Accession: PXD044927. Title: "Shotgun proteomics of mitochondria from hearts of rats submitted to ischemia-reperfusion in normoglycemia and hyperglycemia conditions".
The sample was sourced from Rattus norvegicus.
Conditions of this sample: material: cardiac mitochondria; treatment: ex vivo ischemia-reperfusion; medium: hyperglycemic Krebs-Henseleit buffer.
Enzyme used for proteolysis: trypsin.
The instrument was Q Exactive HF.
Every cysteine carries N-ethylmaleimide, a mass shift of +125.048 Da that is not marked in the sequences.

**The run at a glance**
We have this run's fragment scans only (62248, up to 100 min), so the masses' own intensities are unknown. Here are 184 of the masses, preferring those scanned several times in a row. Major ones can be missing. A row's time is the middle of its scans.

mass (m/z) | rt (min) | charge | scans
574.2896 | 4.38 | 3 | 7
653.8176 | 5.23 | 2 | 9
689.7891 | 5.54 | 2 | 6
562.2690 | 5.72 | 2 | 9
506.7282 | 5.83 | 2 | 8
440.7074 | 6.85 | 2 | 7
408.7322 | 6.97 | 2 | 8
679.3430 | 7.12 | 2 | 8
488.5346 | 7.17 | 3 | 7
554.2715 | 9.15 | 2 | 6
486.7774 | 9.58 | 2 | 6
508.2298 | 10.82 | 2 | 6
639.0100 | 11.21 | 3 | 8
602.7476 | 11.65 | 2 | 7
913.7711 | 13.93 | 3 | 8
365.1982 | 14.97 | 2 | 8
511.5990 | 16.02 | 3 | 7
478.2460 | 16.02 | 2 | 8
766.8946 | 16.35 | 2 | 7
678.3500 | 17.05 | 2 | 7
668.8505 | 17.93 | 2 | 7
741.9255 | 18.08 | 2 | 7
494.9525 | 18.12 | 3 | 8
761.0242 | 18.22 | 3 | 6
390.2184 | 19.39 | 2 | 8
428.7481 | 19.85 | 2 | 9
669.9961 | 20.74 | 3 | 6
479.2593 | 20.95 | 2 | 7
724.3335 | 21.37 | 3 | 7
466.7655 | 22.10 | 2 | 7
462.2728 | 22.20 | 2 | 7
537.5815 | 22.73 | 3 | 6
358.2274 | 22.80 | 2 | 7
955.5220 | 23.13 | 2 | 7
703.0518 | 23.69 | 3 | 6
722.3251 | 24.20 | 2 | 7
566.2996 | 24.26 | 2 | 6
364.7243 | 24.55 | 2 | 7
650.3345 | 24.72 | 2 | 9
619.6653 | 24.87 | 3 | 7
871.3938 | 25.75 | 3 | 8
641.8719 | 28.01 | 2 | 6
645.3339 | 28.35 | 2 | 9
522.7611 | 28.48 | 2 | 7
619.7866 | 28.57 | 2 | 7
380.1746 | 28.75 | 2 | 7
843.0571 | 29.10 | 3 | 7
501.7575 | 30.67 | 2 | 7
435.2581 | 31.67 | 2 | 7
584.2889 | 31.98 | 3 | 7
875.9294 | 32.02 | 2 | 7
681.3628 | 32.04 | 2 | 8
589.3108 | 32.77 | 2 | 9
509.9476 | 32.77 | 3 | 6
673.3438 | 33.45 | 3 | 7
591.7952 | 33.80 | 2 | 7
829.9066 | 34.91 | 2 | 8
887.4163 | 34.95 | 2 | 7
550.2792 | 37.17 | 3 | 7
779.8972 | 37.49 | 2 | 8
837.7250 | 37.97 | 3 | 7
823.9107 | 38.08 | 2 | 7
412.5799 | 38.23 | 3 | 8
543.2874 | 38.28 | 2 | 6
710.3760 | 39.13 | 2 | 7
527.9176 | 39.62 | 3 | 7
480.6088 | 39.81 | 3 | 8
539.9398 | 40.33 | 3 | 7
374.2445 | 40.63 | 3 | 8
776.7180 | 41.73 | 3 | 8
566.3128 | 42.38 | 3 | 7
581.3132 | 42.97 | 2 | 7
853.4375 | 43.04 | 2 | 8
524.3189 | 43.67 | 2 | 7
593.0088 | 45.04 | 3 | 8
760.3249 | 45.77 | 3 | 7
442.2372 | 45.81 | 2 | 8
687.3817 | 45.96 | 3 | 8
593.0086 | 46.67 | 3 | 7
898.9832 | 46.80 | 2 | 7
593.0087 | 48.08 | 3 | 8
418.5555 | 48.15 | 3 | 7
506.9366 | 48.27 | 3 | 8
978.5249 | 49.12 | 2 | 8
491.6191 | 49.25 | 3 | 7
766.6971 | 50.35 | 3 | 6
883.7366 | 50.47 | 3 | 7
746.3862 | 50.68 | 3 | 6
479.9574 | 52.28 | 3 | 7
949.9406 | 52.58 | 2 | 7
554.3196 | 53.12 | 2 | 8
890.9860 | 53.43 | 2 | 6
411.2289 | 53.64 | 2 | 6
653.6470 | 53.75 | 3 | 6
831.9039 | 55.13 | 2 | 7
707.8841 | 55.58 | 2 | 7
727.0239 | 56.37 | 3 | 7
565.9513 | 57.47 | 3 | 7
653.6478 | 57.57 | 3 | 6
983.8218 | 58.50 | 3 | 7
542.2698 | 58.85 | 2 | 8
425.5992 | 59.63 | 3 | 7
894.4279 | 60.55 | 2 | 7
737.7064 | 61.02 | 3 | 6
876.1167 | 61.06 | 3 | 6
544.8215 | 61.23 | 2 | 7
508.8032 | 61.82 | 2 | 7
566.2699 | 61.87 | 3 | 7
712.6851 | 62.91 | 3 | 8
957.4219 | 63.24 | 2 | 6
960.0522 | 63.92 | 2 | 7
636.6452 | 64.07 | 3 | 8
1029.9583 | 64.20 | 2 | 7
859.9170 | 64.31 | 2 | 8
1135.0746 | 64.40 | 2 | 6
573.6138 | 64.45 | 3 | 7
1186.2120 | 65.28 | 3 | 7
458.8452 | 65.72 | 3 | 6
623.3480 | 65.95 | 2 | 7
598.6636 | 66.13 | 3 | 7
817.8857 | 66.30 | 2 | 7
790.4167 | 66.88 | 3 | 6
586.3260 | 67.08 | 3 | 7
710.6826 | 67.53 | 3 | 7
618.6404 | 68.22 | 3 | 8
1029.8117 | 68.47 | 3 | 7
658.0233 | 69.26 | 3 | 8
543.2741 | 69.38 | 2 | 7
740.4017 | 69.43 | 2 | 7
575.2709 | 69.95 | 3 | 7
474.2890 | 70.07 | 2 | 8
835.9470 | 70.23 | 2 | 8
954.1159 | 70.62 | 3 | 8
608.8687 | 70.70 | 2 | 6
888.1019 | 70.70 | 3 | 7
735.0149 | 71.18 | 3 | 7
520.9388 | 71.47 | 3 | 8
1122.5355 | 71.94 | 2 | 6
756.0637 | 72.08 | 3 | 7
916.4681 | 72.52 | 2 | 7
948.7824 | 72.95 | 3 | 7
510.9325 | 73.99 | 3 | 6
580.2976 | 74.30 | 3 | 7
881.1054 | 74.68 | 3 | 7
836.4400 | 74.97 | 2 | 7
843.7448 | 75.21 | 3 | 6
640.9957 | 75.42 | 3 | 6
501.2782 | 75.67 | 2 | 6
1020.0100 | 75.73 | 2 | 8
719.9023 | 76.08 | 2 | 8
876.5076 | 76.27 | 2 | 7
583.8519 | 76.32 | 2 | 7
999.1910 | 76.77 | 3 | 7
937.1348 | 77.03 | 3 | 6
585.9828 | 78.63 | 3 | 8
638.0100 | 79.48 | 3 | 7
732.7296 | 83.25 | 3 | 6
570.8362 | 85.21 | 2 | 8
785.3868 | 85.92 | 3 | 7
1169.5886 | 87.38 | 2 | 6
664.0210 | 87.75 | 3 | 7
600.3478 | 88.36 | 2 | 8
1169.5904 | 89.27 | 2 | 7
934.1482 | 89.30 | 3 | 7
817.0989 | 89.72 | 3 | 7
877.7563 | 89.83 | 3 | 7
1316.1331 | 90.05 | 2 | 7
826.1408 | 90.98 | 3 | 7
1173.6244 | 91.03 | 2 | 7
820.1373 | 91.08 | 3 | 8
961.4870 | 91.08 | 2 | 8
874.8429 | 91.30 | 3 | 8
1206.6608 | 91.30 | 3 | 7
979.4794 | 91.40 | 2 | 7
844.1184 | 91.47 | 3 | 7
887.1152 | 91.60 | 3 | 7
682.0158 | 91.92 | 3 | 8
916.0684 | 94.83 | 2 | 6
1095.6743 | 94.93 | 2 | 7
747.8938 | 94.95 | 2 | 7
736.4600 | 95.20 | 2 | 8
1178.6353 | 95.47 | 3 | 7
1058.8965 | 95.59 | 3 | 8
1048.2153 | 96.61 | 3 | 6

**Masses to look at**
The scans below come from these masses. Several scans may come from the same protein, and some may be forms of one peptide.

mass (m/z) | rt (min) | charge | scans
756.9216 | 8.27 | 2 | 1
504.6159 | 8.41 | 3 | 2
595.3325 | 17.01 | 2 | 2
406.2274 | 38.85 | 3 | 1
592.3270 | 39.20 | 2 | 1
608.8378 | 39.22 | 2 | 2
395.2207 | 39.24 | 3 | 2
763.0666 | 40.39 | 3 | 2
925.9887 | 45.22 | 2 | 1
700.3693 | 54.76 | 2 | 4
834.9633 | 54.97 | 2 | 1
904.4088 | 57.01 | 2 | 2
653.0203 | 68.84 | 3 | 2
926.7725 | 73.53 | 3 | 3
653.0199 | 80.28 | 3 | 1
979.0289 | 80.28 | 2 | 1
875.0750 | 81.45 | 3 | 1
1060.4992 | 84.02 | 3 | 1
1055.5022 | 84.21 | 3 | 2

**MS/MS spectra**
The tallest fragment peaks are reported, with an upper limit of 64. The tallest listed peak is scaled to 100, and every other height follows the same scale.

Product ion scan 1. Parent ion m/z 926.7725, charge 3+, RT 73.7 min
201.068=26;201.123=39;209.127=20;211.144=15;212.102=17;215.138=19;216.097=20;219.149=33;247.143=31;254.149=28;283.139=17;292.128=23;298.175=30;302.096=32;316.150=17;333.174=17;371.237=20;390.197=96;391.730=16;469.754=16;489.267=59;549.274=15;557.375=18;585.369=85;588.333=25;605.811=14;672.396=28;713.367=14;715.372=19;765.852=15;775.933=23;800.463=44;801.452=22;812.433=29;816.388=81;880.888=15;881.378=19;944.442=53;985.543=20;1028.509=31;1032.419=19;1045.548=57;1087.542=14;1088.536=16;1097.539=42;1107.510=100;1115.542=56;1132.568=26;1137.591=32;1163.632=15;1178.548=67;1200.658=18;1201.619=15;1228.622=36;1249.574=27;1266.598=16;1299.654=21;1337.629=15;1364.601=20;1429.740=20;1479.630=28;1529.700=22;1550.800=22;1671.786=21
Assignment: RTLTISQCSLADDAAYQCVVGGEK
Chance of being right: 99%
From: Myosin-binding protein C, cardiac-type (Mybpc3, P56741)
Annotated peaks: 201.123 (IS internal), 215.138 (TL internal), 216.097 (SQ internal), 292.128 (YQ internal), 302.096 (ADD internal), 316.150 (y3-NH3), 333.174 (y3), 371.237 (b3), 390.197 (y4), 391.730 (b7-H2O++), 489.267 (y5), 549.274 (b9-H2O++), 557.375 (a5), 585.369 (b5), 588.333 (y6), 605.811 (b10-H2O++), 672.396 (b6), 800.463 (b7), 816.388 (y7), 944.442 (y8), 1028.509 (b8), 1087.542 (a9), 1088.536 (a9 M+1), 1097.539 (b9-H2O), 1107.510 (y9), 1115.542 (b9), 1178.548 (y10), 1228.622 (b10), 1249.574 (y11), 1299.654 (b11), 1364.601 (y12), 1479.630 (y13), 1529.700 (b13), 1671.786 (b15)

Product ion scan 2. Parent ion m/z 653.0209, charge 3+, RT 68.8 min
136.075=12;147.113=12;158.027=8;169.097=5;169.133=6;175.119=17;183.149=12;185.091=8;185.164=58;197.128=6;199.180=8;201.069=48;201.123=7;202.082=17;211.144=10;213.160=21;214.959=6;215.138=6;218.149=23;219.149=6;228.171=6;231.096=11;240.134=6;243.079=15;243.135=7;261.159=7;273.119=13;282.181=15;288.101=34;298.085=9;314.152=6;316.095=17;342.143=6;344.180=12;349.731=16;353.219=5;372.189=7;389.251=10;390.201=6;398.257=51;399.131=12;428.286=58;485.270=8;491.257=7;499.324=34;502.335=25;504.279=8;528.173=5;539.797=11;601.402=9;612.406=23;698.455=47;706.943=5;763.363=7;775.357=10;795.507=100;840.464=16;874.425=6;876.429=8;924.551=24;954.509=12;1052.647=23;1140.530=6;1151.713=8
Assignment: CSTELFVKEPPVLITR
Chance of being right: 99%
From: Myosin-binding protein C, cardiac-type (Mybpc3, P56741)
Annotated peaks: 169.133 (PV-CO internal), 175.119 (y1), 185.164 (VL-CO internal), 197.128 (PV internal), 201.069 (a1), 213.160 (VL internal), 215.138 (IT internal), 228.171 (VK internal), 231.096 (TE internal), 243.135 (EL internal), 261.159 (LF internal), 288.101 (a2), 298.085 (b2-H2O), 316.095 (b2), 344.180 (TEL internal), 349.731 (y6++), 372.189 (ELF-H2O internal), 389.251 (y3), 390.201 (ELF internal), 398.257 (y7++), 399.131 (b3-H2O), 502.335 (y4), 504.279 (FVKE internal), 528.173 (b4-H2O), 601.402 (y5), 698.455 (y6), 795.507 (y7), 924.551 (y8), 1052.647 (y9), 1151.713 (y10)

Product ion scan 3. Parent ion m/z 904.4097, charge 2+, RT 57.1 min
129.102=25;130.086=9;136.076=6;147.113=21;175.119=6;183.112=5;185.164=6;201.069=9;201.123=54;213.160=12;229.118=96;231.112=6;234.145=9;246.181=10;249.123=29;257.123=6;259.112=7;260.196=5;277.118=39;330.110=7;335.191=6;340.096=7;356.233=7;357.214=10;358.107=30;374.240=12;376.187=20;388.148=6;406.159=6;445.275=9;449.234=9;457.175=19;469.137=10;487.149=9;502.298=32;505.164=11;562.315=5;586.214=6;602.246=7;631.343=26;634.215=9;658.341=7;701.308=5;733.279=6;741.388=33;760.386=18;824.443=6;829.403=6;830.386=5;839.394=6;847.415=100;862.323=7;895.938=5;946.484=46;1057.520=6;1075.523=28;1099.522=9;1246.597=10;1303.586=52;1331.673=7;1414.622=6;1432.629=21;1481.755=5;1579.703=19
Assignment: VEFECEVSEEGAQVK
Chance of being right: 99%
From: Myosin-binding protein C, cardiac-type (Mybpc3, P56741)
Annotated peaks: 129.102 (y1-H2O), 130.086 (y1-NH3), 147.113 (y1), 201.123 (a2), 229.118 (b2), 246.181 (y2), 249.123 (EF-CO internal), 257.123 (GAQ internal), 277.118 (EF internal), 330.110 (EC-CO internal), 340.096 (EC-H2O internal), 357.214 (y3-NH3), 358.107 (EC internal), 374.240 (y3), 376.187 (b3), 388.148 (EFE-H2O internal), 406.159 (EFE internal), 445.275 (y4), 457.175 (CEV internal), 469.137 (ECE-H2O internal), 487.149 (ECE internal), 502.298 (y5), 586.214 (ECEV internal), 631.343 (y6), 634.215 (EFEC internal), 733.279 (b5), 760.386 (y7), 829.403 (y8-H2O), 830.386 (y8-NH3), 847.415 (y8), 862.323 (b6), 946.484 (y9), 1057.520 (y10-H2O), 1075.523 (y10), 1303.586 (y11), 1414.622 (y12-H2O), 1432.629 (y12), 1579.703 (y13)

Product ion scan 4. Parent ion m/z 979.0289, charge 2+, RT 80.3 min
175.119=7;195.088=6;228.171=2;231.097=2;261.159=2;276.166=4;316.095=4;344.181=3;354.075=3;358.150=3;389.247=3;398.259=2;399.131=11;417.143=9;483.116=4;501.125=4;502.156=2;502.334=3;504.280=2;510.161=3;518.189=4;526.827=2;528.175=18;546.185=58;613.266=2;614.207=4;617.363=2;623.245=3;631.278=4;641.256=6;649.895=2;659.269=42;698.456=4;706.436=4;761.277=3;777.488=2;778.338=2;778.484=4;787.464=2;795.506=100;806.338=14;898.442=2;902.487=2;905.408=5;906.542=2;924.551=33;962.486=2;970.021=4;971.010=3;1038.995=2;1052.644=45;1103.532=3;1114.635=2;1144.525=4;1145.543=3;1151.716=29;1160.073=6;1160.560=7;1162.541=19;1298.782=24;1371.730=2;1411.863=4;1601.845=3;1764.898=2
The same neutral mass as scan 2, at another charge, but 12 min later. Recurring here: scan 2's y1, y3, y4, y6, y7, y8, y9 and y10.
Assignment: CSTELFVKEPPVLITR
Chance of being right: 99%
From: Myosin-binding protein C, cardiac-type (Mybpc3, P56741)
Annotated peaks: 175.119 (y1), 228.171 (VK internal), 231.097 (TE internal), 261.159 (LF internal), 276.166 (y2), 316.095 (b2), 344.181 (TEL internal), 389.247 (y3), 399.131 (b3-H2O), 417.143 (b3), 502.334 (y4), 504.280 (FVKE internal), 518.189 (a4), 526.827 (y9++), 528.175 (b4-H2O), 546.185 (b4), 631.278 (a5), 641.256 (b5-H2O), 649.895 (y11++), 659.269 (b5), 698.456 (y6), 706.436 (y12++), 778.338 (a6), 778.484 (y7-NH3), 795.506 (y7), 806.338 (b6), 905.408 (b7), 906.542 (y8-H2O), 924.551 (y8), 970.021 (prec-H2O++), 1052.644 (y9), 1144.525 (b9-H2O), 1151.716 (y10), 1162.541 (b9), 1298.782 (y11), 1411.863 (y12)

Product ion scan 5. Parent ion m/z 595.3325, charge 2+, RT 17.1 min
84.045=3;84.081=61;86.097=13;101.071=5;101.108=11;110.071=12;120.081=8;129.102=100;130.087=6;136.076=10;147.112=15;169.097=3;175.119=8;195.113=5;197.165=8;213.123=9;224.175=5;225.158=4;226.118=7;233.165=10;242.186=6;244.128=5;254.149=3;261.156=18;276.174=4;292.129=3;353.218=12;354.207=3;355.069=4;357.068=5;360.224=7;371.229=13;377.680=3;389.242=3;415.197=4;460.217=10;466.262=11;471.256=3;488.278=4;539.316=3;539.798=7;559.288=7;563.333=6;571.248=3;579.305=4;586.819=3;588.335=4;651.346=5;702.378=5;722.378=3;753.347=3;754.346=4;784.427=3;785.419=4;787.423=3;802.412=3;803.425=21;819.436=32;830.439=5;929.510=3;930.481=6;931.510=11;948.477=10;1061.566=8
Assignment: KLEPAYQVNK
Chance of being right: 99%
From: Myosin-binding protein C, cardiac-type (Mybpc3, P56741)
Annotated peaks: 84.045 (imm(E-H2O)), 84.081 (imm(K-NH3)), 86.097 (imm(L/I)), 101.071 (imm(Q)), 101.108 (a1), 129.102 (y1-H2O), 130.087 (y1-NH3), 136.076 (imm(Y)), 147.112 (y1), 224.175 (b2-H2O), 225.158 (b2-NH3), 242.186 (b2), 244.128 (y2-NH3), 261.156 (y2), 353.218 (b3-H2O), 354.207 (b3-NH3), 360.224 (y3), 371.229 (b3), 460.217 (PAYQ internal), 471.256 (y4-NH3), 488.278 (y4), 539.316 (b5), 559.288 (PAYQV internal), 586.819 (prec-NH3++), 651.346 (y5), 702.378 (b6), 722.378 (y6), 802.412 (y7-NH3), 819.436 (y7), 830.439 (b7), 929.510 (b8), 948.477 (y8), 1061.566 (y9)

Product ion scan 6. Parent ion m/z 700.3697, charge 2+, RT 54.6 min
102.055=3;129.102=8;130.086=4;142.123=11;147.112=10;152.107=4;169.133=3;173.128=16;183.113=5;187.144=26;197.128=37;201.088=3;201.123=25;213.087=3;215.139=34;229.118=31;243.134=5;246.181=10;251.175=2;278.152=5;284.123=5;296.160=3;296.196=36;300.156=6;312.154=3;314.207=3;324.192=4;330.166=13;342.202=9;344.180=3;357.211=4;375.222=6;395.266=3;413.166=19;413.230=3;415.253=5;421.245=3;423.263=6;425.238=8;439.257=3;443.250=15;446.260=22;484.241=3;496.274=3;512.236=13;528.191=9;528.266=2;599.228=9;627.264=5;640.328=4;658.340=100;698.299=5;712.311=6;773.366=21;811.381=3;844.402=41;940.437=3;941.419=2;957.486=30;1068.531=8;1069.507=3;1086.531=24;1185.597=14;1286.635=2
Assignment: LTVELADPDAEVK
Chance of being right: 99%
From: Myosin-binding protein C, cardiac-type (Mybpc3, P56741)
Annotated peaks: 102.055 (imm(E)), 129.102 (y1-H2O), 130.086 (y1-NH3), 147.112 (y1), 173.128 (TV-CO internal), 183.113 (TV-H2O internal), 187.144 (a2), 197.128 (b2-H2O), 201.088 (AE internal), 201.123 (TV internal), 213.087 (DP internal), 215.139 (b2), 229.118 (VE internal), 243.134 (EL internal), 246.181 (y2), 284.123 (ADP internal), 296.196 (b3-H2O), 300.156 (LAD internal), 312.154 (TVE-H2O internal), 314.207 (b3), 324.192 (VEL-H2O internal), 330.166 (TVE internal), 342.202 (VEL internal), 357.211 (y3-H2O), 375.222 (y3), 413.166 (PDAE internal), 415.253 (a4), 425.238 (b4-H2O), 443.250 (b4), 446.260 (y4), 512.236 (PDAEV internal), 640.328 (y6-H2O), 658.340 (y6), 773.366 (y7), 844.402 (y8), 957.486 (y9), 1069.507 (y10-NH3), 1086.531 (y10), 1185.597 (y11), 1286.635 (y12)

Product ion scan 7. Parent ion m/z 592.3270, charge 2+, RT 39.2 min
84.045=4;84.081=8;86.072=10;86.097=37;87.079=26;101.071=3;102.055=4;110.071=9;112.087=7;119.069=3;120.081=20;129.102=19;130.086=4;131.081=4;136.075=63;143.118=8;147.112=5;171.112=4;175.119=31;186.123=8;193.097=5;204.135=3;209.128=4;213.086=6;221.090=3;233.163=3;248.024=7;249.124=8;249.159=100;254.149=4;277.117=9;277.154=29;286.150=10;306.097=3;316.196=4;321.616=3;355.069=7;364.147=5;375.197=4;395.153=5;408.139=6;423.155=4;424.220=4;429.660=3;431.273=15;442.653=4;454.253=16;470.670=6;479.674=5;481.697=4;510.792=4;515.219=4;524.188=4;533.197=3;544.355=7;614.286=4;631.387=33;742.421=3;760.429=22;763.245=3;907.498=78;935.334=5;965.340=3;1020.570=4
Assignment: YIFESIGAKR
Chance of being right: 99%
From: Myosin-binding protein C, cardiac-type (Mybpc3, P56741)
Annotated peaks: 84.045 (imm(E-H2O)), 84.081 (imm(K-NH3)), 86.097 (imm(L/I)), 102.055 (imm(E)), 112.087 (imm(R-NH3)), 120.081 (imm(F)), 136.075 (imm(Y)), 143.118 (IG-CO internal), 171.112 (IG internal), 175.119 (y1), 249.124 (FE-CO internal), 249.159 (a2), 277.117 (FE internal), 277.154 (b2), 316.196 (y6++), 364.147 (FES internal), 424.220 (b3), 431.273 (y4), 454.253 (y8++), 510.792 (y9++), 544.355 (y5), 631.387 (y6), 742.421 (y7-H2O), 760.429 (y7), 907.498 (y8)

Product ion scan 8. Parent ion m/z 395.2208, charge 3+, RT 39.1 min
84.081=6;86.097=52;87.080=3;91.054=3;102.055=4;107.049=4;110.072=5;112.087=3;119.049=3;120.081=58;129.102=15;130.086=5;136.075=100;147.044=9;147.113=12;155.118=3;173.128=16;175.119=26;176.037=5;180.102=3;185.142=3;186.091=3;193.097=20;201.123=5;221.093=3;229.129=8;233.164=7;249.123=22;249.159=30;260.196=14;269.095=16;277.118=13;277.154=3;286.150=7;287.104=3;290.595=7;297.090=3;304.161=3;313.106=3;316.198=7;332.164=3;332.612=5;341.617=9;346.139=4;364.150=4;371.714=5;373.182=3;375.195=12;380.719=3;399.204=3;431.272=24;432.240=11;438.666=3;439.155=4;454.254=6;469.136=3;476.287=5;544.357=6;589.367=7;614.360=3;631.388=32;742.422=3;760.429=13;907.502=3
Same neutral mass as scan 7, in a different charge state and at about the same time. Recurring here: that scan's y1, y4, y5, y6, y6++, y7, y8 and y8++.
Assignment: YIFESIGAKR
Chance of being right: 99%
From: Myosin-binding protein C, cardiac-type (Mybpc3, P56741)
Annotated peaks: 84.081 (imm(K-NH3)), 86.097 (imm(L/I)), 102.055 (imm(E)), 112.087 (imm(R-NH3)), 120.081 (imm(F)), 136.075 (imm(Y)), 173.128 (SI-CO internal), 175.119 (y1), 201.123 (SI internal), 249.123 (FE-CO internal), 249.159 (a2), 277.118 (FE internal), 277.154 (b2), 316.198 (y6++), 346.139 (FES-H2O internal), 364.150 (FES internal), 371.714 (y7-H2O++), 380.719 (y7++), 431.272 (y4), 454.254 (y8++), 544.357 (y5), 614.360 (y6-NH3), 631.388 (y6), 742.422 (y7-H2O), 760.429 (y7), 907.502 (y8)

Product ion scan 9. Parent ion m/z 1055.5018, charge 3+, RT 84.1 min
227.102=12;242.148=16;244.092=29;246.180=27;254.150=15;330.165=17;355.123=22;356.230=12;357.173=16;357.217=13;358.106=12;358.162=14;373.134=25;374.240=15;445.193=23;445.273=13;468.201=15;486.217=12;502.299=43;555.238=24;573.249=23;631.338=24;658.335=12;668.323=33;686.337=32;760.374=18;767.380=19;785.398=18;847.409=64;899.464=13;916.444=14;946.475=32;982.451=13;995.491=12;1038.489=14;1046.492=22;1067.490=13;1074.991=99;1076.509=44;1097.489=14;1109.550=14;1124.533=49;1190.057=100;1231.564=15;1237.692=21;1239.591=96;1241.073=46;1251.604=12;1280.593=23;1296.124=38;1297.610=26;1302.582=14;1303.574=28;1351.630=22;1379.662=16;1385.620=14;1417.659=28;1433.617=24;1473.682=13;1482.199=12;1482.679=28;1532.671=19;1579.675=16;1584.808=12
Assignment: SLEDQLVMVGQRVEFECEVSEEGAQVK with an M+1 precursor
Chance of being right: 99%
From: Myosin-binding protein C, cardiac-type (Mybpc3, P56741)
Annotated peaks: 242.148 (QL internal), 244.092 (DQ internal), 246.180 (y2), 330.165 (b3), 355.123 (EDQ-H2O internal), 356.230 (y3-H2O), 357.173 (DQL internal), 357.217 (y3-NH3), 358.106 (EC internal), 358.162 (LED internal), 373.134 (EDQ internal), 374.240 (y3), 445.193 (b4), 445.273 (y4), 486.217 (LEDQ internal), 502.299 (y5), 555.238 (b5-H2O), 573.249 (b5), 631.338 (y6), 658.335 (a6), 668.323 (b6-H2O), 686.337 (b6), 760.374 (y7), 767.380 (b7-H2O), 785.398 (b7), 847.409 (y8), 916.444 (b8), 946.475 (y9), 982.451 (y16++), 1046.492 (y17++), 1074.991 (y18++), 1124.533 (y19++), 1190.057 (y20++), 1239.591 (y21++), 1296.124 (y22++), 1303.574 (y11), 1351.630 (y23-NH3++), 1417.659 (y24++), 1473.682 (y25-NH3++), 1482.199 (y25++), 1579.675 (y13), 1584.808 (b14)

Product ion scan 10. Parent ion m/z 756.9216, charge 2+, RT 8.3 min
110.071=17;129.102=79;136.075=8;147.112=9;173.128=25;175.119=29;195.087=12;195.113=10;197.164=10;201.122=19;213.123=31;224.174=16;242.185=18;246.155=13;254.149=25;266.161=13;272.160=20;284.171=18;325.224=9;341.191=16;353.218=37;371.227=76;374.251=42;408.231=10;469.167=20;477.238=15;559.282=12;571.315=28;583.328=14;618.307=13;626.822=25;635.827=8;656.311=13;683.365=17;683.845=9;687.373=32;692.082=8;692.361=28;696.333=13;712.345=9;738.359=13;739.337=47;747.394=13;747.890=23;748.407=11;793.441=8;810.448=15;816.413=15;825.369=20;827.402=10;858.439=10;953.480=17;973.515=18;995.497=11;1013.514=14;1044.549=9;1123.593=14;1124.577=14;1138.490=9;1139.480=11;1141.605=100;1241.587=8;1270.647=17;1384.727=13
Assignment: KLEPAYQVNKGHK with an M+1 precursor
Chance of being right: 99%
From: Myosin-binding protein C, cardiac-type (Mybpc3, P56741)
Annotated peaks: 110.071 (imm(H)), 129.102 (y1-H2O), 136.075 (imm(Y)), 147.112 (y1), 195.087 (GH internal), 224.174 (b2-H2O), 242.185 (b2), 266.161 (y2-H2O), 284.171 (y2), 341.191 (y3), 353.218 (b3-H2O), 371.227 (b3), 559.282 (PAYQV internal), 583.328 (y5), 626.822 (y11-H2O++), 635.827 (y11++), 683.365 (b12++), 810.448 (y7), 973.515 (y8), 1044.549 (y9), 1124.577 (y10-NH3), 1141.605 (y10), 1270.647 (y11)

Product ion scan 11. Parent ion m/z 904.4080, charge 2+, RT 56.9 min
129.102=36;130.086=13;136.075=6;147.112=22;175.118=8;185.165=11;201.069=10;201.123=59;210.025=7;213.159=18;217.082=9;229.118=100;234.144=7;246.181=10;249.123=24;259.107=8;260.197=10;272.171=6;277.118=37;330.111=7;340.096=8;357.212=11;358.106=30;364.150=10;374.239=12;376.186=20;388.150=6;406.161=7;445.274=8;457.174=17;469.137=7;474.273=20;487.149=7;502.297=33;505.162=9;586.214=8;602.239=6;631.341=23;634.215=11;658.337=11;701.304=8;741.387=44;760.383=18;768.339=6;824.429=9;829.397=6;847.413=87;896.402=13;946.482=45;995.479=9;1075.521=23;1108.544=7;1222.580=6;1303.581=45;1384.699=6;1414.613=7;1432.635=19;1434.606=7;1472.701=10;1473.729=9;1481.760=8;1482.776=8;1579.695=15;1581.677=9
Same precursor as scan 3 and at about the same time. Recurring here: scan 3's y6, y7, y8, y9, y10, y11, y12 and y13.
Assignment: VEFECEVSEEGAQVK
Chance of being right: 99%
From: Myosin-binding protein C, cardiac-type (Mybpc3, P56741)
Annotated peaks: 129.102 (y1-H2O), 130.086 (y1-NH3), 147.112 (y1), 201.123 (a2), 217.082 (SE internal), 229.118 (b2), 246.181 (y2), 249.123 (EF-CO internal), 259.107 (EF-H2O internal), 277.118 (EF internal), 330.111 (EC-CO internal), 340.096 (EC-H2O internal), 357.212 (y3-NH3), 358.106 (EC internal), 374.239 (y3), 376.186 (b3), 388.150 (EFE-H2O internal), 406.161 (EFE internal), 445.274 (y4), 457.174 (CEV internal), 469.137 (ECE-H2O internal), 487.149 (ECE internal), 502.297 (y5), 586.214 (ECEV internal), 631.341 (y6), 634.215 (EFEC internal), 760.383 (y7), 829.397 (y8-H2O), 847.413 (y8), 946.482 (y9), 1075.521 (y10), 1303.581 (y11), 1414.613 (y12-H2O), 1432.635 (y12), 1579.695 (y13)

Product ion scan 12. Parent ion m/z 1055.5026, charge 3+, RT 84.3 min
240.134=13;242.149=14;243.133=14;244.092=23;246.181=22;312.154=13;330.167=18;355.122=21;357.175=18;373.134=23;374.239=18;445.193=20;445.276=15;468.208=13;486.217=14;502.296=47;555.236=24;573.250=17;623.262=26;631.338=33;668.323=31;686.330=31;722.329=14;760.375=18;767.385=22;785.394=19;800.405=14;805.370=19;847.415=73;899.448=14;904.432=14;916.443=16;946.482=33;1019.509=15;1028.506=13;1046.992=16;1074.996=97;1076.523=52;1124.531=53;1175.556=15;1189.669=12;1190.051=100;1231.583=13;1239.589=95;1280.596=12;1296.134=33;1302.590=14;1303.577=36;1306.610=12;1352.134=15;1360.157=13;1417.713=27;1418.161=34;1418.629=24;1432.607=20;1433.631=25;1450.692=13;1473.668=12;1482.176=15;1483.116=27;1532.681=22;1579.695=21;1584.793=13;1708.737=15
Assignment: SLEDQLVMVGQRVEFECEVSEEGAQVK with an M+1 precursor
Chance of being right: 99%
From: Myosin-binding protein C, cardiac-type (Mybpc3, P56741)
Annotated peaks: 242.149 (QL internal), 243.133 (LE internal), 244.092 (DQ internal), 246.181 (y2), 312.154 (b3-H2O), 330.167 (b3), 355.122 (EDQ-H2O internal), 357.175 (DQL internal), 373.134 (EDQ internal), 374.239 (y3), 445.193 (b4), 445.276 (y4), 486.217 (LEDQ internal), 502.296 (y5), 555.236 (b5-H2O), 573.250 (b5), 631.338 (y6), 668.323 (b6-H2O), 686.330 (b6), 760.375 (y7), 767.385 (b7-H2O), 785.394 (b7), 847.415 (y8), 916.443 (b8), 946.482 (y9), 1074.996 (y18++), 1124.531 (y19++), 1190.051 (y20++), 1239.589 (y21++), 1296.134 (y22++), 1303.577 (y11), 1360.157 (y23++), 1432.607 (y12), 1473.668 (y25-NH3++), 1482.176 (y25++), 1579.695 (y13), 1584.793 (b14), 1708.737 (y14)

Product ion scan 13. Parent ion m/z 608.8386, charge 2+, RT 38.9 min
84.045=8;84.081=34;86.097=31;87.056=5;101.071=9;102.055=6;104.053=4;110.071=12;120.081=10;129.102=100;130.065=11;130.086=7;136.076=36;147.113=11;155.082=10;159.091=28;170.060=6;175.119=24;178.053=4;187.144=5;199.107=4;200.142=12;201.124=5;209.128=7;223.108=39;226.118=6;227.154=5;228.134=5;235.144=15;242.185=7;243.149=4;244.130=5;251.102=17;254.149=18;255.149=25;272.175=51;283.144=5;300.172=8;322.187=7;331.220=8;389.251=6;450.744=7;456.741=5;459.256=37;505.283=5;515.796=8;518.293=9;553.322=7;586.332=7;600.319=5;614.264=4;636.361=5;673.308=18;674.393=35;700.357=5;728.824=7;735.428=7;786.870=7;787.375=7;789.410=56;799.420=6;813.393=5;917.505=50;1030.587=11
Assignment: WLKDGVELTR
Chance of being right: 99%
From: Myosin-binding protein C, cardiac-type (Mybpc3, P56741)
Annotated peaks: 84.045 (imm(E-H2O)), 84.081 (imm(K-NH3)), 86.097 (imm(L/I)), 102.055 (imm(E)), 159.091 (imm(W)), 175.119 (y1), 272.175 (a2), 300.172 (b2), 389.251 (y3), 450.744 (y8-NH3++), 459.256 (y8++), 515.796 (y9++), 518.293 (y4), 600.319 (b5), 789.410 (y7), 917.505 (y8), 1030.587 (y9)
Apparently also in the isolation window: KAPGVMDNPLVM[Oxidation]HQLR/3 at m/z 607.99, with 553.322 (y4), 700.357 (y5), 799.420 (y6), 813.393 (b8)

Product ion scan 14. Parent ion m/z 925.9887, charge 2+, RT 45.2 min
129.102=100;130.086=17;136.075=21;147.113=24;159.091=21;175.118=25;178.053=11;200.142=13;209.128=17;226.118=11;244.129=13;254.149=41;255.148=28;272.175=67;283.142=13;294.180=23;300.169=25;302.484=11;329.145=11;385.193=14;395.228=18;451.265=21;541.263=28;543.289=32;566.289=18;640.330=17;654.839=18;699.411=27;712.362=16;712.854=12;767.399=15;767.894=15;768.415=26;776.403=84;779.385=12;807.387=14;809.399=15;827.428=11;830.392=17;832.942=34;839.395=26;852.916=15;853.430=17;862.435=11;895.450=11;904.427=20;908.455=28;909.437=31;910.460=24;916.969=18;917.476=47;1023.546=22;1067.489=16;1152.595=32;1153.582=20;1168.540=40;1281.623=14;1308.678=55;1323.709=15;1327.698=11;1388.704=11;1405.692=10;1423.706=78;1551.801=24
Compared with scan 13, the neutral mass is about 634.30 Da heavier. The peaks in common include scan 13's b2. Moved by the same mass, divided by the ion's charge: scan 13's y3 to 1023.546 (y8 here), y4 to 1152.595 (y9 here), y7 to 1423.706 (y12 here), y8 to 1551.801 (y13 here), y8++ to 776.403 (y13++ here).
Assignment: WLKDGVELTREETFK
Chance of being right: 99%
From: Myosin-binding protein C, cardiac-type (Mybpc3, P56741)
Annotated peaks: 129.102 (y1-H2O), 130.086 (y1-NH3), 147.113 (y1), 159.091 (imm(W)), 244.129 (KD internal), 272.175 (a2), 294.180 (y2), 300.169 (b2), 395.228 (y3), 543.289 (b4), 654.839 (y11++), 712.362 (y12++), 767.399 (y13-H2O++), 767.894 (y13-NH3++), 776.403 (y13++), 832.942 (y14++), 910.460 (y7), 916.969 (prec-H2O++), 917.476 (prec-NH3++), 1023.546 (y8), 1152.595 (y9), 1308.678 (y11), 1327.698 (b11), 1405.692 (y12-H2O), 1423.706 (y12), 1551.801 (y13)

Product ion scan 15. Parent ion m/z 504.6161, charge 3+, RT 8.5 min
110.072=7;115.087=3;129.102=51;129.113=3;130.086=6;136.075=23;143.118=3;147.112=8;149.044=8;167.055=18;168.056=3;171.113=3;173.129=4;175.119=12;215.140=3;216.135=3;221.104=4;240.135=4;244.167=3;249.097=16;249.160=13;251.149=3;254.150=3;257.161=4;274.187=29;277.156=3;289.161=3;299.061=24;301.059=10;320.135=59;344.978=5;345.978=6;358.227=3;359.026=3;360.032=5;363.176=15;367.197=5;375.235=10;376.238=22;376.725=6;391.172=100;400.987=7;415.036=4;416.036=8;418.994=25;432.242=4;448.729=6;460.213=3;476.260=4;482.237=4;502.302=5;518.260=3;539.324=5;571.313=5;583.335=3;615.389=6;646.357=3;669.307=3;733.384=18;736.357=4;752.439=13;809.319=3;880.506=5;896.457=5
Relative to scan 5, the neutral mass is about 322.18 Da heavier. The peaks in common include that scan's b5 and y1. Moved by the same mass: scan 5's y2 to 583.335 (y5 here).
Assignment: KLEPAYQVNKGHK
Chance of being right: 90%
From: Myosin-binding protein C, cardiac-type (Mybpc3, P56741)
Annotated peaks: 110.072 (imm(H)), 129.102 (y1-H2O), 130.086 (y1-NH3), 136.075 (imm(Y)), 147.112 (y1), 539.324 (b5), 571.313 (y10++), 583.335 (y5)

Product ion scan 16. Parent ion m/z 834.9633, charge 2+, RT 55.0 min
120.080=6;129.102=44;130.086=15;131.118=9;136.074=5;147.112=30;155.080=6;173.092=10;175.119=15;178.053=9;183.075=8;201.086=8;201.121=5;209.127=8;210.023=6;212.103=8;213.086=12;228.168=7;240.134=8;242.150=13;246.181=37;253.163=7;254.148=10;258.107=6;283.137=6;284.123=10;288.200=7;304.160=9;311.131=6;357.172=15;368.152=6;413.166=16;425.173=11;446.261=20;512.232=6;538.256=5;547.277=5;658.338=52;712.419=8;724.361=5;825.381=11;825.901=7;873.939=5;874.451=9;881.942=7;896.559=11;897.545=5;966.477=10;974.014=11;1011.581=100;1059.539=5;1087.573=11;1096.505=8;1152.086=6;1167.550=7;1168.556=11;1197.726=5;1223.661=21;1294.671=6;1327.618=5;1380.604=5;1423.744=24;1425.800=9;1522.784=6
Against scan 6, this peptide measures about 269.19 Da heavier. The peaks in common include scan 6's y1, y2, y4 and y6.
Assignment: IRLTVELADPDAEVK
Chance of being right: 90%
From: Myosin-binding protein C, cardiac-type (Mybpc3, P56741)
Annotated peaks: 129.102 (y1-H2O), 130.086 (y1-NH3), 147.112 (y1), 173.092 (AE-CO internal), 183.075 (AE-H2O internal), 201.086 (AE internal), 201.121 (TV internal), 213.086 (DP internal), 228.168 (y2-H2O), 246.181 (y2), 253.163 (b2-NH3), 284.123 (ADP internal), 413.166 (PDAE internal), 446.261 (y4), 512.232 (PDAEV internal), 658.338 (y6), 896.559 (b8), 1011.581 (b9), 1223.661 (b11), 1423.744 (b13)

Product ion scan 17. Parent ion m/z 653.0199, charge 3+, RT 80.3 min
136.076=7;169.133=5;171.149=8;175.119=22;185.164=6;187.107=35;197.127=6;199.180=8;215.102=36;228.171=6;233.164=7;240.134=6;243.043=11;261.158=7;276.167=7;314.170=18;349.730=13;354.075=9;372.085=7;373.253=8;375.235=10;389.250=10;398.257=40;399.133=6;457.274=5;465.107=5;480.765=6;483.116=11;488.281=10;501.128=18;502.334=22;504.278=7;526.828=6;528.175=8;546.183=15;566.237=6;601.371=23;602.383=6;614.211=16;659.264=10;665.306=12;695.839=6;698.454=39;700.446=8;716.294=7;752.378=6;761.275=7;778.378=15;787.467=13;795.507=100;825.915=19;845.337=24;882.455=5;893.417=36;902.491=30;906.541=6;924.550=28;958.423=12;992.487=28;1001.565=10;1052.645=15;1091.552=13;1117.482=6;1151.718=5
Same precursor as scan 2, but 12 min later. Recurring here: that scan's y4, y6, y6++, y7, y7++, y8, y9 and y10.
Assignment: CSTELFVKEPPVLITR
Chance of being right: 99%
From: Myosin-binding protein C, cardiac-type (Mybpc3, P56741)
Annotated peaks: 175.119 (y1), 276.167 (y2), 349.730 (y6++), 389.250 (y3), 398.257 (y7++), 399.133 (b3-H2O), 502.334 (y4), 504.278 (FVKE internal), 526.828 (y9++), 528.175 (b4-H2O), 546.183 (b4), 659.264 (b5), 698.454 (y6), 795.507 (y7), 906.541 (y8-H2O), 924.550 (y8), 1052.645 (y9), 1151.718 (y10)
Apparently also in the isolation window: GHYTEGAELVDSVLDVVR/3 at m/z 653.67, with 373.253 (y3), 488.281 (y4), 716.294 (b7), 787.467 (y7), 845.337 (b8), 902.491 (y8), 958.423 (b9), 1001.565 (y9)

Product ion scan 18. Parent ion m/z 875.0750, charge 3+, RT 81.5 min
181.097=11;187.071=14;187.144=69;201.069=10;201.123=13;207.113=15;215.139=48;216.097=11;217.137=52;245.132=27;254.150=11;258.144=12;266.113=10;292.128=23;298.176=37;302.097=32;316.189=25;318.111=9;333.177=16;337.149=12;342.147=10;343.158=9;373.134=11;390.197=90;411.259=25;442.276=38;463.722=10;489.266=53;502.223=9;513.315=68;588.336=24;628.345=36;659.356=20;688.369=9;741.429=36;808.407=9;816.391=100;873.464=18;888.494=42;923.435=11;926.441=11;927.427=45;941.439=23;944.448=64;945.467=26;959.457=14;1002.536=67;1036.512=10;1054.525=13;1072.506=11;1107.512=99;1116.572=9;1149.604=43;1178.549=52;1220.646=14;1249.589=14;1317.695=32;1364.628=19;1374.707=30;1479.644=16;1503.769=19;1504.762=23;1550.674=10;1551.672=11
Assignment: TLTISQCSLADDAAYQCVVGGEK with an M+1 precursor
Chance of being right: 99%
From: Myosin-binding protein C, cardiac-type (Mybpc3, P56741)
Annotated peaks: 187.071 (AD internal), 187.144 (a2), 201.123 (IS internal), 215.139 (b2), 216.097 (SQ internal), 258.144 (y2-H2O), 292.128 (YQ internal), 298.176 (b3-H2O), 302.097 (ADD internal), 316.189 (b3), 333.177 (y3), 343.158 (VGGE internal), 373.134 (ADDA internal), 390.197 (y4), 411.259 (b4-H2O), 463.722 (y8-H2O++), 489.266 (y5), 588.336 (y6), 816.391 (y7), 926.441 (y8-H2O), 927.427 (y8-NH3), 941.439 (b8-H2O), 944.448 (y8), 959.457 (b8), 1054.525 (b9-H2O), 1107.512 (y9), 1178.549 (y10), 1249.589 (y11), 1479.644 (y13), 1550.674 (y14), 1551.672 (y14 M+1)

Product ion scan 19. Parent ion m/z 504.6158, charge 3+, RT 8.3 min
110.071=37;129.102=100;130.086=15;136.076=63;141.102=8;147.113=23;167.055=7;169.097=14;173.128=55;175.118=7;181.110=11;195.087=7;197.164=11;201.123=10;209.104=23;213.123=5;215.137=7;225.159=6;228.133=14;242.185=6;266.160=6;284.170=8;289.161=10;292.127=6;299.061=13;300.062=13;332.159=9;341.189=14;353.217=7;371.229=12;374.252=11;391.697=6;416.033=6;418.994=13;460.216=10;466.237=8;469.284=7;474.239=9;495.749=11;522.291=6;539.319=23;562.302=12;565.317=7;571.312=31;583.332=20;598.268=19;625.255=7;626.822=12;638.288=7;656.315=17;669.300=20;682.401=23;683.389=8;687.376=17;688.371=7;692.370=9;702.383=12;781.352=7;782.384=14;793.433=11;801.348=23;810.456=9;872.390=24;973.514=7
The same precursor as scan 15 and at about the same time. The peaks in common include that scan's b5, y1, y5 and y10++.
Assignment: KLEPAYQVNKGHK
Chance of being right: 99%
From: Myosin-binding protein C, cardiac-type (Mybpc3, P56741)
Annotated peaks: 110.071 (imm(H)), 129.102 (y1-H2O), 130.086 (y1-NH3), 136.076 (imm(Y)), 147.113 (y1), 225.159 (b2-NH3), 242.185 (b2), 266.160 (y2-H2O), 284.170 (y2), 332.159 (PAY internal), 341.189 (y3), 353.217 (b3-H2O), 371.229 (b3), 460.216 (PAYQ internal), 469.284 (y4), 522.291 (b5-NH3), 539.319 (b5), 571.312 (y10++), 583.332 (y5), 626.822 (y11-H2O++), 682.401 (y6), 692.370 (y12++), 702.383 (b6), 793.433 (y7-NH3), 810.456 (y7), 973.514 (y8)

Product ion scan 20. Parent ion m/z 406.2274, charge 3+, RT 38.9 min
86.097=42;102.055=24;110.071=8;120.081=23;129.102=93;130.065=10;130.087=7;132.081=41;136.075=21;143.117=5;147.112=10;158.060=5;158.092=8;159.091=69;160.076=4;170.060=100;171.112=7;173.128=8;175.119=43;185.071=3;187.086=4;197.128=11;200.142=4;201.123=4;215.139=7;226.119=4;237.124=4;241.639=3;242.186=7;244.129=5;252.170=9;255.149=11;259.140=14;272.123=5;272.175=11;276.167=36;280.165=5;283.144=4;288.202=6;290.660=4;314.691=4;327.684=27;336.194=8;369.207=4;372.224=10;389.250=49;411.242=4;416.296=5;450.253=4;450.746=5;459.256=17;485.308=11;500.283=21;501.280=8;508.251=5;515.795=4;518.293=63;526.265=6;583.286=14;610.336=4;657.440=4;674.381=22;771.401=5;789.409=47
The same neutral mass as scan 13, at another charge and at about the same time. Recurring here: scan 13's y1, y3, y4, y7, y8++ and y9++.
Assignment: WLKDGVELTR
Chance of being right: 99%
From: Myosin-binding protein C, cardiac-type (Mybpc3, P56741)
Annotated peaks: 86.097 (imm(L/I)), 102.055 (imm(E)), 158.092 (y1-NH3), 159.091 (imm(W)), 175.119 (y1), 197.128 (LT-H2O internal), 215.139 (LT internal), 242.186 (LK internal), 244.129 (KD internal), 259.140 (y2-NH3), 272.123 (DGV internal), 272.175 (a2), 276.167 (y2), 372.224 (y3-NH3), 389.250 (y3), 411.242 (b3-NH3), 450.253 (y8-H2O++), 450.746 (y8-NH3++), 459.256 (y8++), 500.283 (y4-H2O), 515.795 (y9++), 518.293 (y4), 526.265 (b4-NH3), 583.286 (b5-NH3), 674.381 (y6), 771.401 (y7-H2O), 789.409 (y7)

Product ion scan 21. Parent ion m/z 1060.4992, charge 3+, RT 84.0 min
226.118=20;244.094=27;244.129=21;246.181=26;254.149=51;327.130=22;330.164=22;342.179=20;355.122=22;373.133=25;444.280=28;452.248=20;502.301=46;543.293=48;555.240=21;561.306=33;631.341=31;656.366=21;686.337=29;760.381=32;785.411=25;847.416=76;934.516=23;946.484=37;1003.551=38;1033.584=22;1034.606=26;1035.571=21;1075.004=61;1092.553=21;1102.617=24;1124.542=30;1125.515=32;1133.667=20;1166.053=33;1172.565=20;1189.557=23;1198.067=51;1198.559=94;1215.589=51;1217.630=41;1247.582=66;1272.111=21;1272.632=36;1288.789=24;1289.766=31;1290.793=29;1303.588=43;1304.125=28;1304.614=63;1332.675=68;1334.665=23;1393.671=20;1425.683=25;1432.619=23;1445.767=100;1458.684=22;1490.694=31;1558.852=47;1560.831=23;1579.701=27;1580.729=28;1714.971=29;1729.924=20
Compared with scan 3, this peptide measures about 1371.67 Da heavier. The peaks in common include scan 3's y5, y6, y7, y8, y9, y11, y12 and y13.
Assignment: SLEDQLVM[Oxidation]VGQRVEFECEVSEEGAQVK
Chance of being right: 99%
From: Myosin-binding protein C, cardiac-type (Mybpc3, P56741)
Annotated peaks: 246.181 (y2), 330.164 (b3), 355.122 (EDQ-H2O internal), 373.133 (EDQ internal), 502.301 (y5), 555.240 (b5-H2O), 631.341 (y6), 686.337 (b6), 760.381 (y7), 785.411 (b7), 847.416 (y8), 946.484 (y9), 1075.004 (y18++), 1124.542 (y19++), 1166.053 (y20-CH4SO++), 1189.557 (y20-NH3++), 1198.067 (y20++), 1198.559 (b11-H2O), 1215.589 (y21-CH4SO++), 1247.582 (y21++), 1303.588 (y11), 1304.125 (y22++), 1393.671 (y24-CH4SO++), 1425.683 (y24++), 1432.619 (y12), 1579.701 (y13)

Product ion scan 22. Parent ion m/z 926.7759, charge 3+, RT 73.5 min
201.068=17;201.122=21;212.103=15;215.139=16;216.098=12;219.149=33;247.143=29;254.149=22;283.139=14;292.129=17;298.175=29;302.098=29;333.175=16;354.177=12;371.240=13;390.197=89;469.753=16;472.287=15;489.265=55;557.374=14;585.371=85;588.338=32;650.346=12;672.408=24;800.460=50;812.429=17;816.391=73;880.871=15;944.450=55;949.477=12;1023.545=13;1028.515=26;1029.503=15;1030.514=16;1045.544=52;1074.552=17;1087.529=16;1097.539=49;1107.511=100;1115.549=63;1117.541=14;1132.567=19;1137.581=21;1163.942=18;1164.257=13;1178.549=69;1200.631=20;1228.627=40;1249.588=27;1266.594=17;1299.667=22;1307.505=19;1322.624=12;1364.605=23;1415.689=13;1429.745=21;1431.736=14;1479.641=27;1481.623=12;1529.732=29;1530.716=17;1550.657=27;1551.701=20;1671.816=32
The same precursor as scan 1 and at about the same time. Shared peaks include that scan's y6, y7, y8, y9, y10, y11, y12 and y13.
Assignment: RTLTISQCSLADDAAYQCVVGGEK
Chance of being right: 99%
From: Myosin-binding protein C, cardiac-type (Mybpc3, P56741)
Annotated peaks: 201.122 (IS internal), 215.139 (TL internal), 216.098 (SQ internal), 292.129 (YQ internal), 302.098 (ADD internal), 333.175 (y3), 371.240 (b3), 390.197 (y4), 472.287 (b4), 489.265 (y5), 557.374 (a5), 585.371 (b5), 588.338 (y6), 650.346 (b11++), 672.408 (b6), 800.460 (b7), 816.391 (y7), 944.450 (y8), 1028.515 (b8), 1097.539 (b9-H2O), 1107.511 (y9), 1115.549 (b9), 1178.549 (y10), 1228.627 (b10), 1249.588 (y11), 1299.667 (b11), 1364.605 (y12), 1479.641 (y13), 1529.732 (b13), 1550.657 (y14), 1671.816 (b15)

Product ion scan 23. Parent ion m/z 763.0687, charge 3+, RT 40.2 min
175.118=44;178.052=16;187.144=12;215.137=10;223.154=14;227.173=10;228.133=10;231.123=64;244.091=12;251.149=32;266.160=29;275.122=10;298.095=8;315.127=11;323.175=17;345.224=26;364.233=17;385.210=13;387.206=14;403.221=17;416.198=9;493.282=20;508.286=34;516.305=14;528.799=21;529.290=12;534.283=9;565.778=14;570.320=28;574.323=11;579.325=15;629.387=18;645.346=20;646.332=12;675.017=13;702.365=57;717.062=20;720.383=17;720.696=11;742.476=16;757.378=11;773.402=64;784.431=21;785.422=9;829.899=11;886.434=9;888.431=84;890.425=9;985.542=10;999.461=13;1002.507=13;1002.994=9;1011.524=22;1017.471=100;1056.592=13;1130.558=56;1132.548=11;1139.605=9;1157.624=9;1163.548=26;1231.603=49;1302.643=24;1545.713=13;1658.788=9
Assignment: KHHLIINEATLEDAGHYAVR
Chance of being right: 99%
From: Myosin-binding protein C, cardiac-type (Mybpc3, P56741)
Annotated peaks: 175.118 (y1), 187.144 (TL-CO internal), 215.137 (TL internal), 223.154 (HL-CO internal), 227.173 (LI internal), 228.133 (IN internal), 244.091 (NE internal), 251.149 (HL internal), 266.160 (b2), 275.122 (HH internal), 315.127 (NEA internal), 323.175 (y5++), 345.224 (y3), 364.233 (HLI internal), 385.210 (b3-H2O), 387.206 (y7++), 403.221 (b3), 493.282 (b8++), 508.286 (y4), 516.305 (b4), 528.799 (b9++), 565.778 (y10++), 570.320 (b10-H2O++), 579.325 (b10++), 629.387 (b5), 645.346 (y5), 702.365 (y6), 742.476 (b6), 773.402 (y7), 829.899 (y15++), 888.431 (y8), 999.461 (y9-H2O), 1002.507 (y18-H2O++), 1011.524 (y18++), 1017.471 (y9), 1056.592 (b9), 1130.558 (y10), 1231.603 (y11), 1302.643 (y12), 1545.713 (y14)

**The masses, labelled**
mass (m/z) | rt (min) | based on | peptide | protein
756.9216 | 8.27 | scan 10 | KLEPAYQVNKGHK with an M+1 precursor | Mybpc3
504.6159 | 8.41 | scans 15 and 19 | KLEPAYQVNKGHK | Mybpc3
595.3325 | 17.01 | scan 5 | KLEPAYQVNK | Mybpc3
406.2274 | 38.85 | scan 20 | WLKDGVELTR | Mybpc3
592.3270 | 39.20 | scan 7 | YIFESIGAKR | Mybpc3
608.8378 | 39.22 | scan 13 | WLKDGVELTR | Mybpc3
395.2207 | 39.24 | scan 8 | YIFESIGAKR | Mybpc3
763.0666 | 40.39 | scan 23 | KHHLIINEATLEDAGHYAVR | Mybpc3
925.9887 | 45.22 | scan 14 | WLKDGVELTREETFK | Mybpc3
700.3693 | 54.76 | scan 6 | LTVELADPDAEVK | Mybpc3
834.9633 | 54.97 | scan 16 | IRLTVELADPDAEVK | Mybpc3
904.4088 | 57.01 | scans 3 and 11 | VEFECEVSEEGAQVK | Mybpc3
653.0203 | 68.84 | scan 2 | CSTELFVKEPPVLITR | Mybpc3
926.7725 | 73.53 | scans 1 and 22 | RTLTISQCSLADDAAYQCVVGGEK | Mybpc3
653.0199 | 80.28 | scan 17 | CSTELFVKEPPVLITR | Mybpc3
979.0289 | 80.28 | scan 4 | CSTELFVKEPPVLITR | Mybpc3
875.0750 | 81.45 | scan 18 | TLTISQCSLADDAAYQCVVGGEK with an M+1 precursor | Mybpc3
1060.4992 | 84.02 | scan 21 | SLEDQLVM[Oxidation]VGQRVEFECEVSEEGAQVK | Mybpc3
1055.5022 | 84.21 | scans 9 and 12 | SLEDQLVMVGQRVEFECEVSEEGAQVK with an M+1 precursor | Mybpc3

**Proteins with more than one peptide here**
- Scans 1, 2, 3, 4, 5, 6, 7, 8, 9, 10, 11, 12, 13, 14, 15, 16, 17, 18, 19, 20, 21, 22 and 23: 13 peptides of Myosin-binding protein C, cardiac-type (Mybpc3, P56741). These scans cover residues 369-396, 410-500 and 509-528 of its 1274 residues.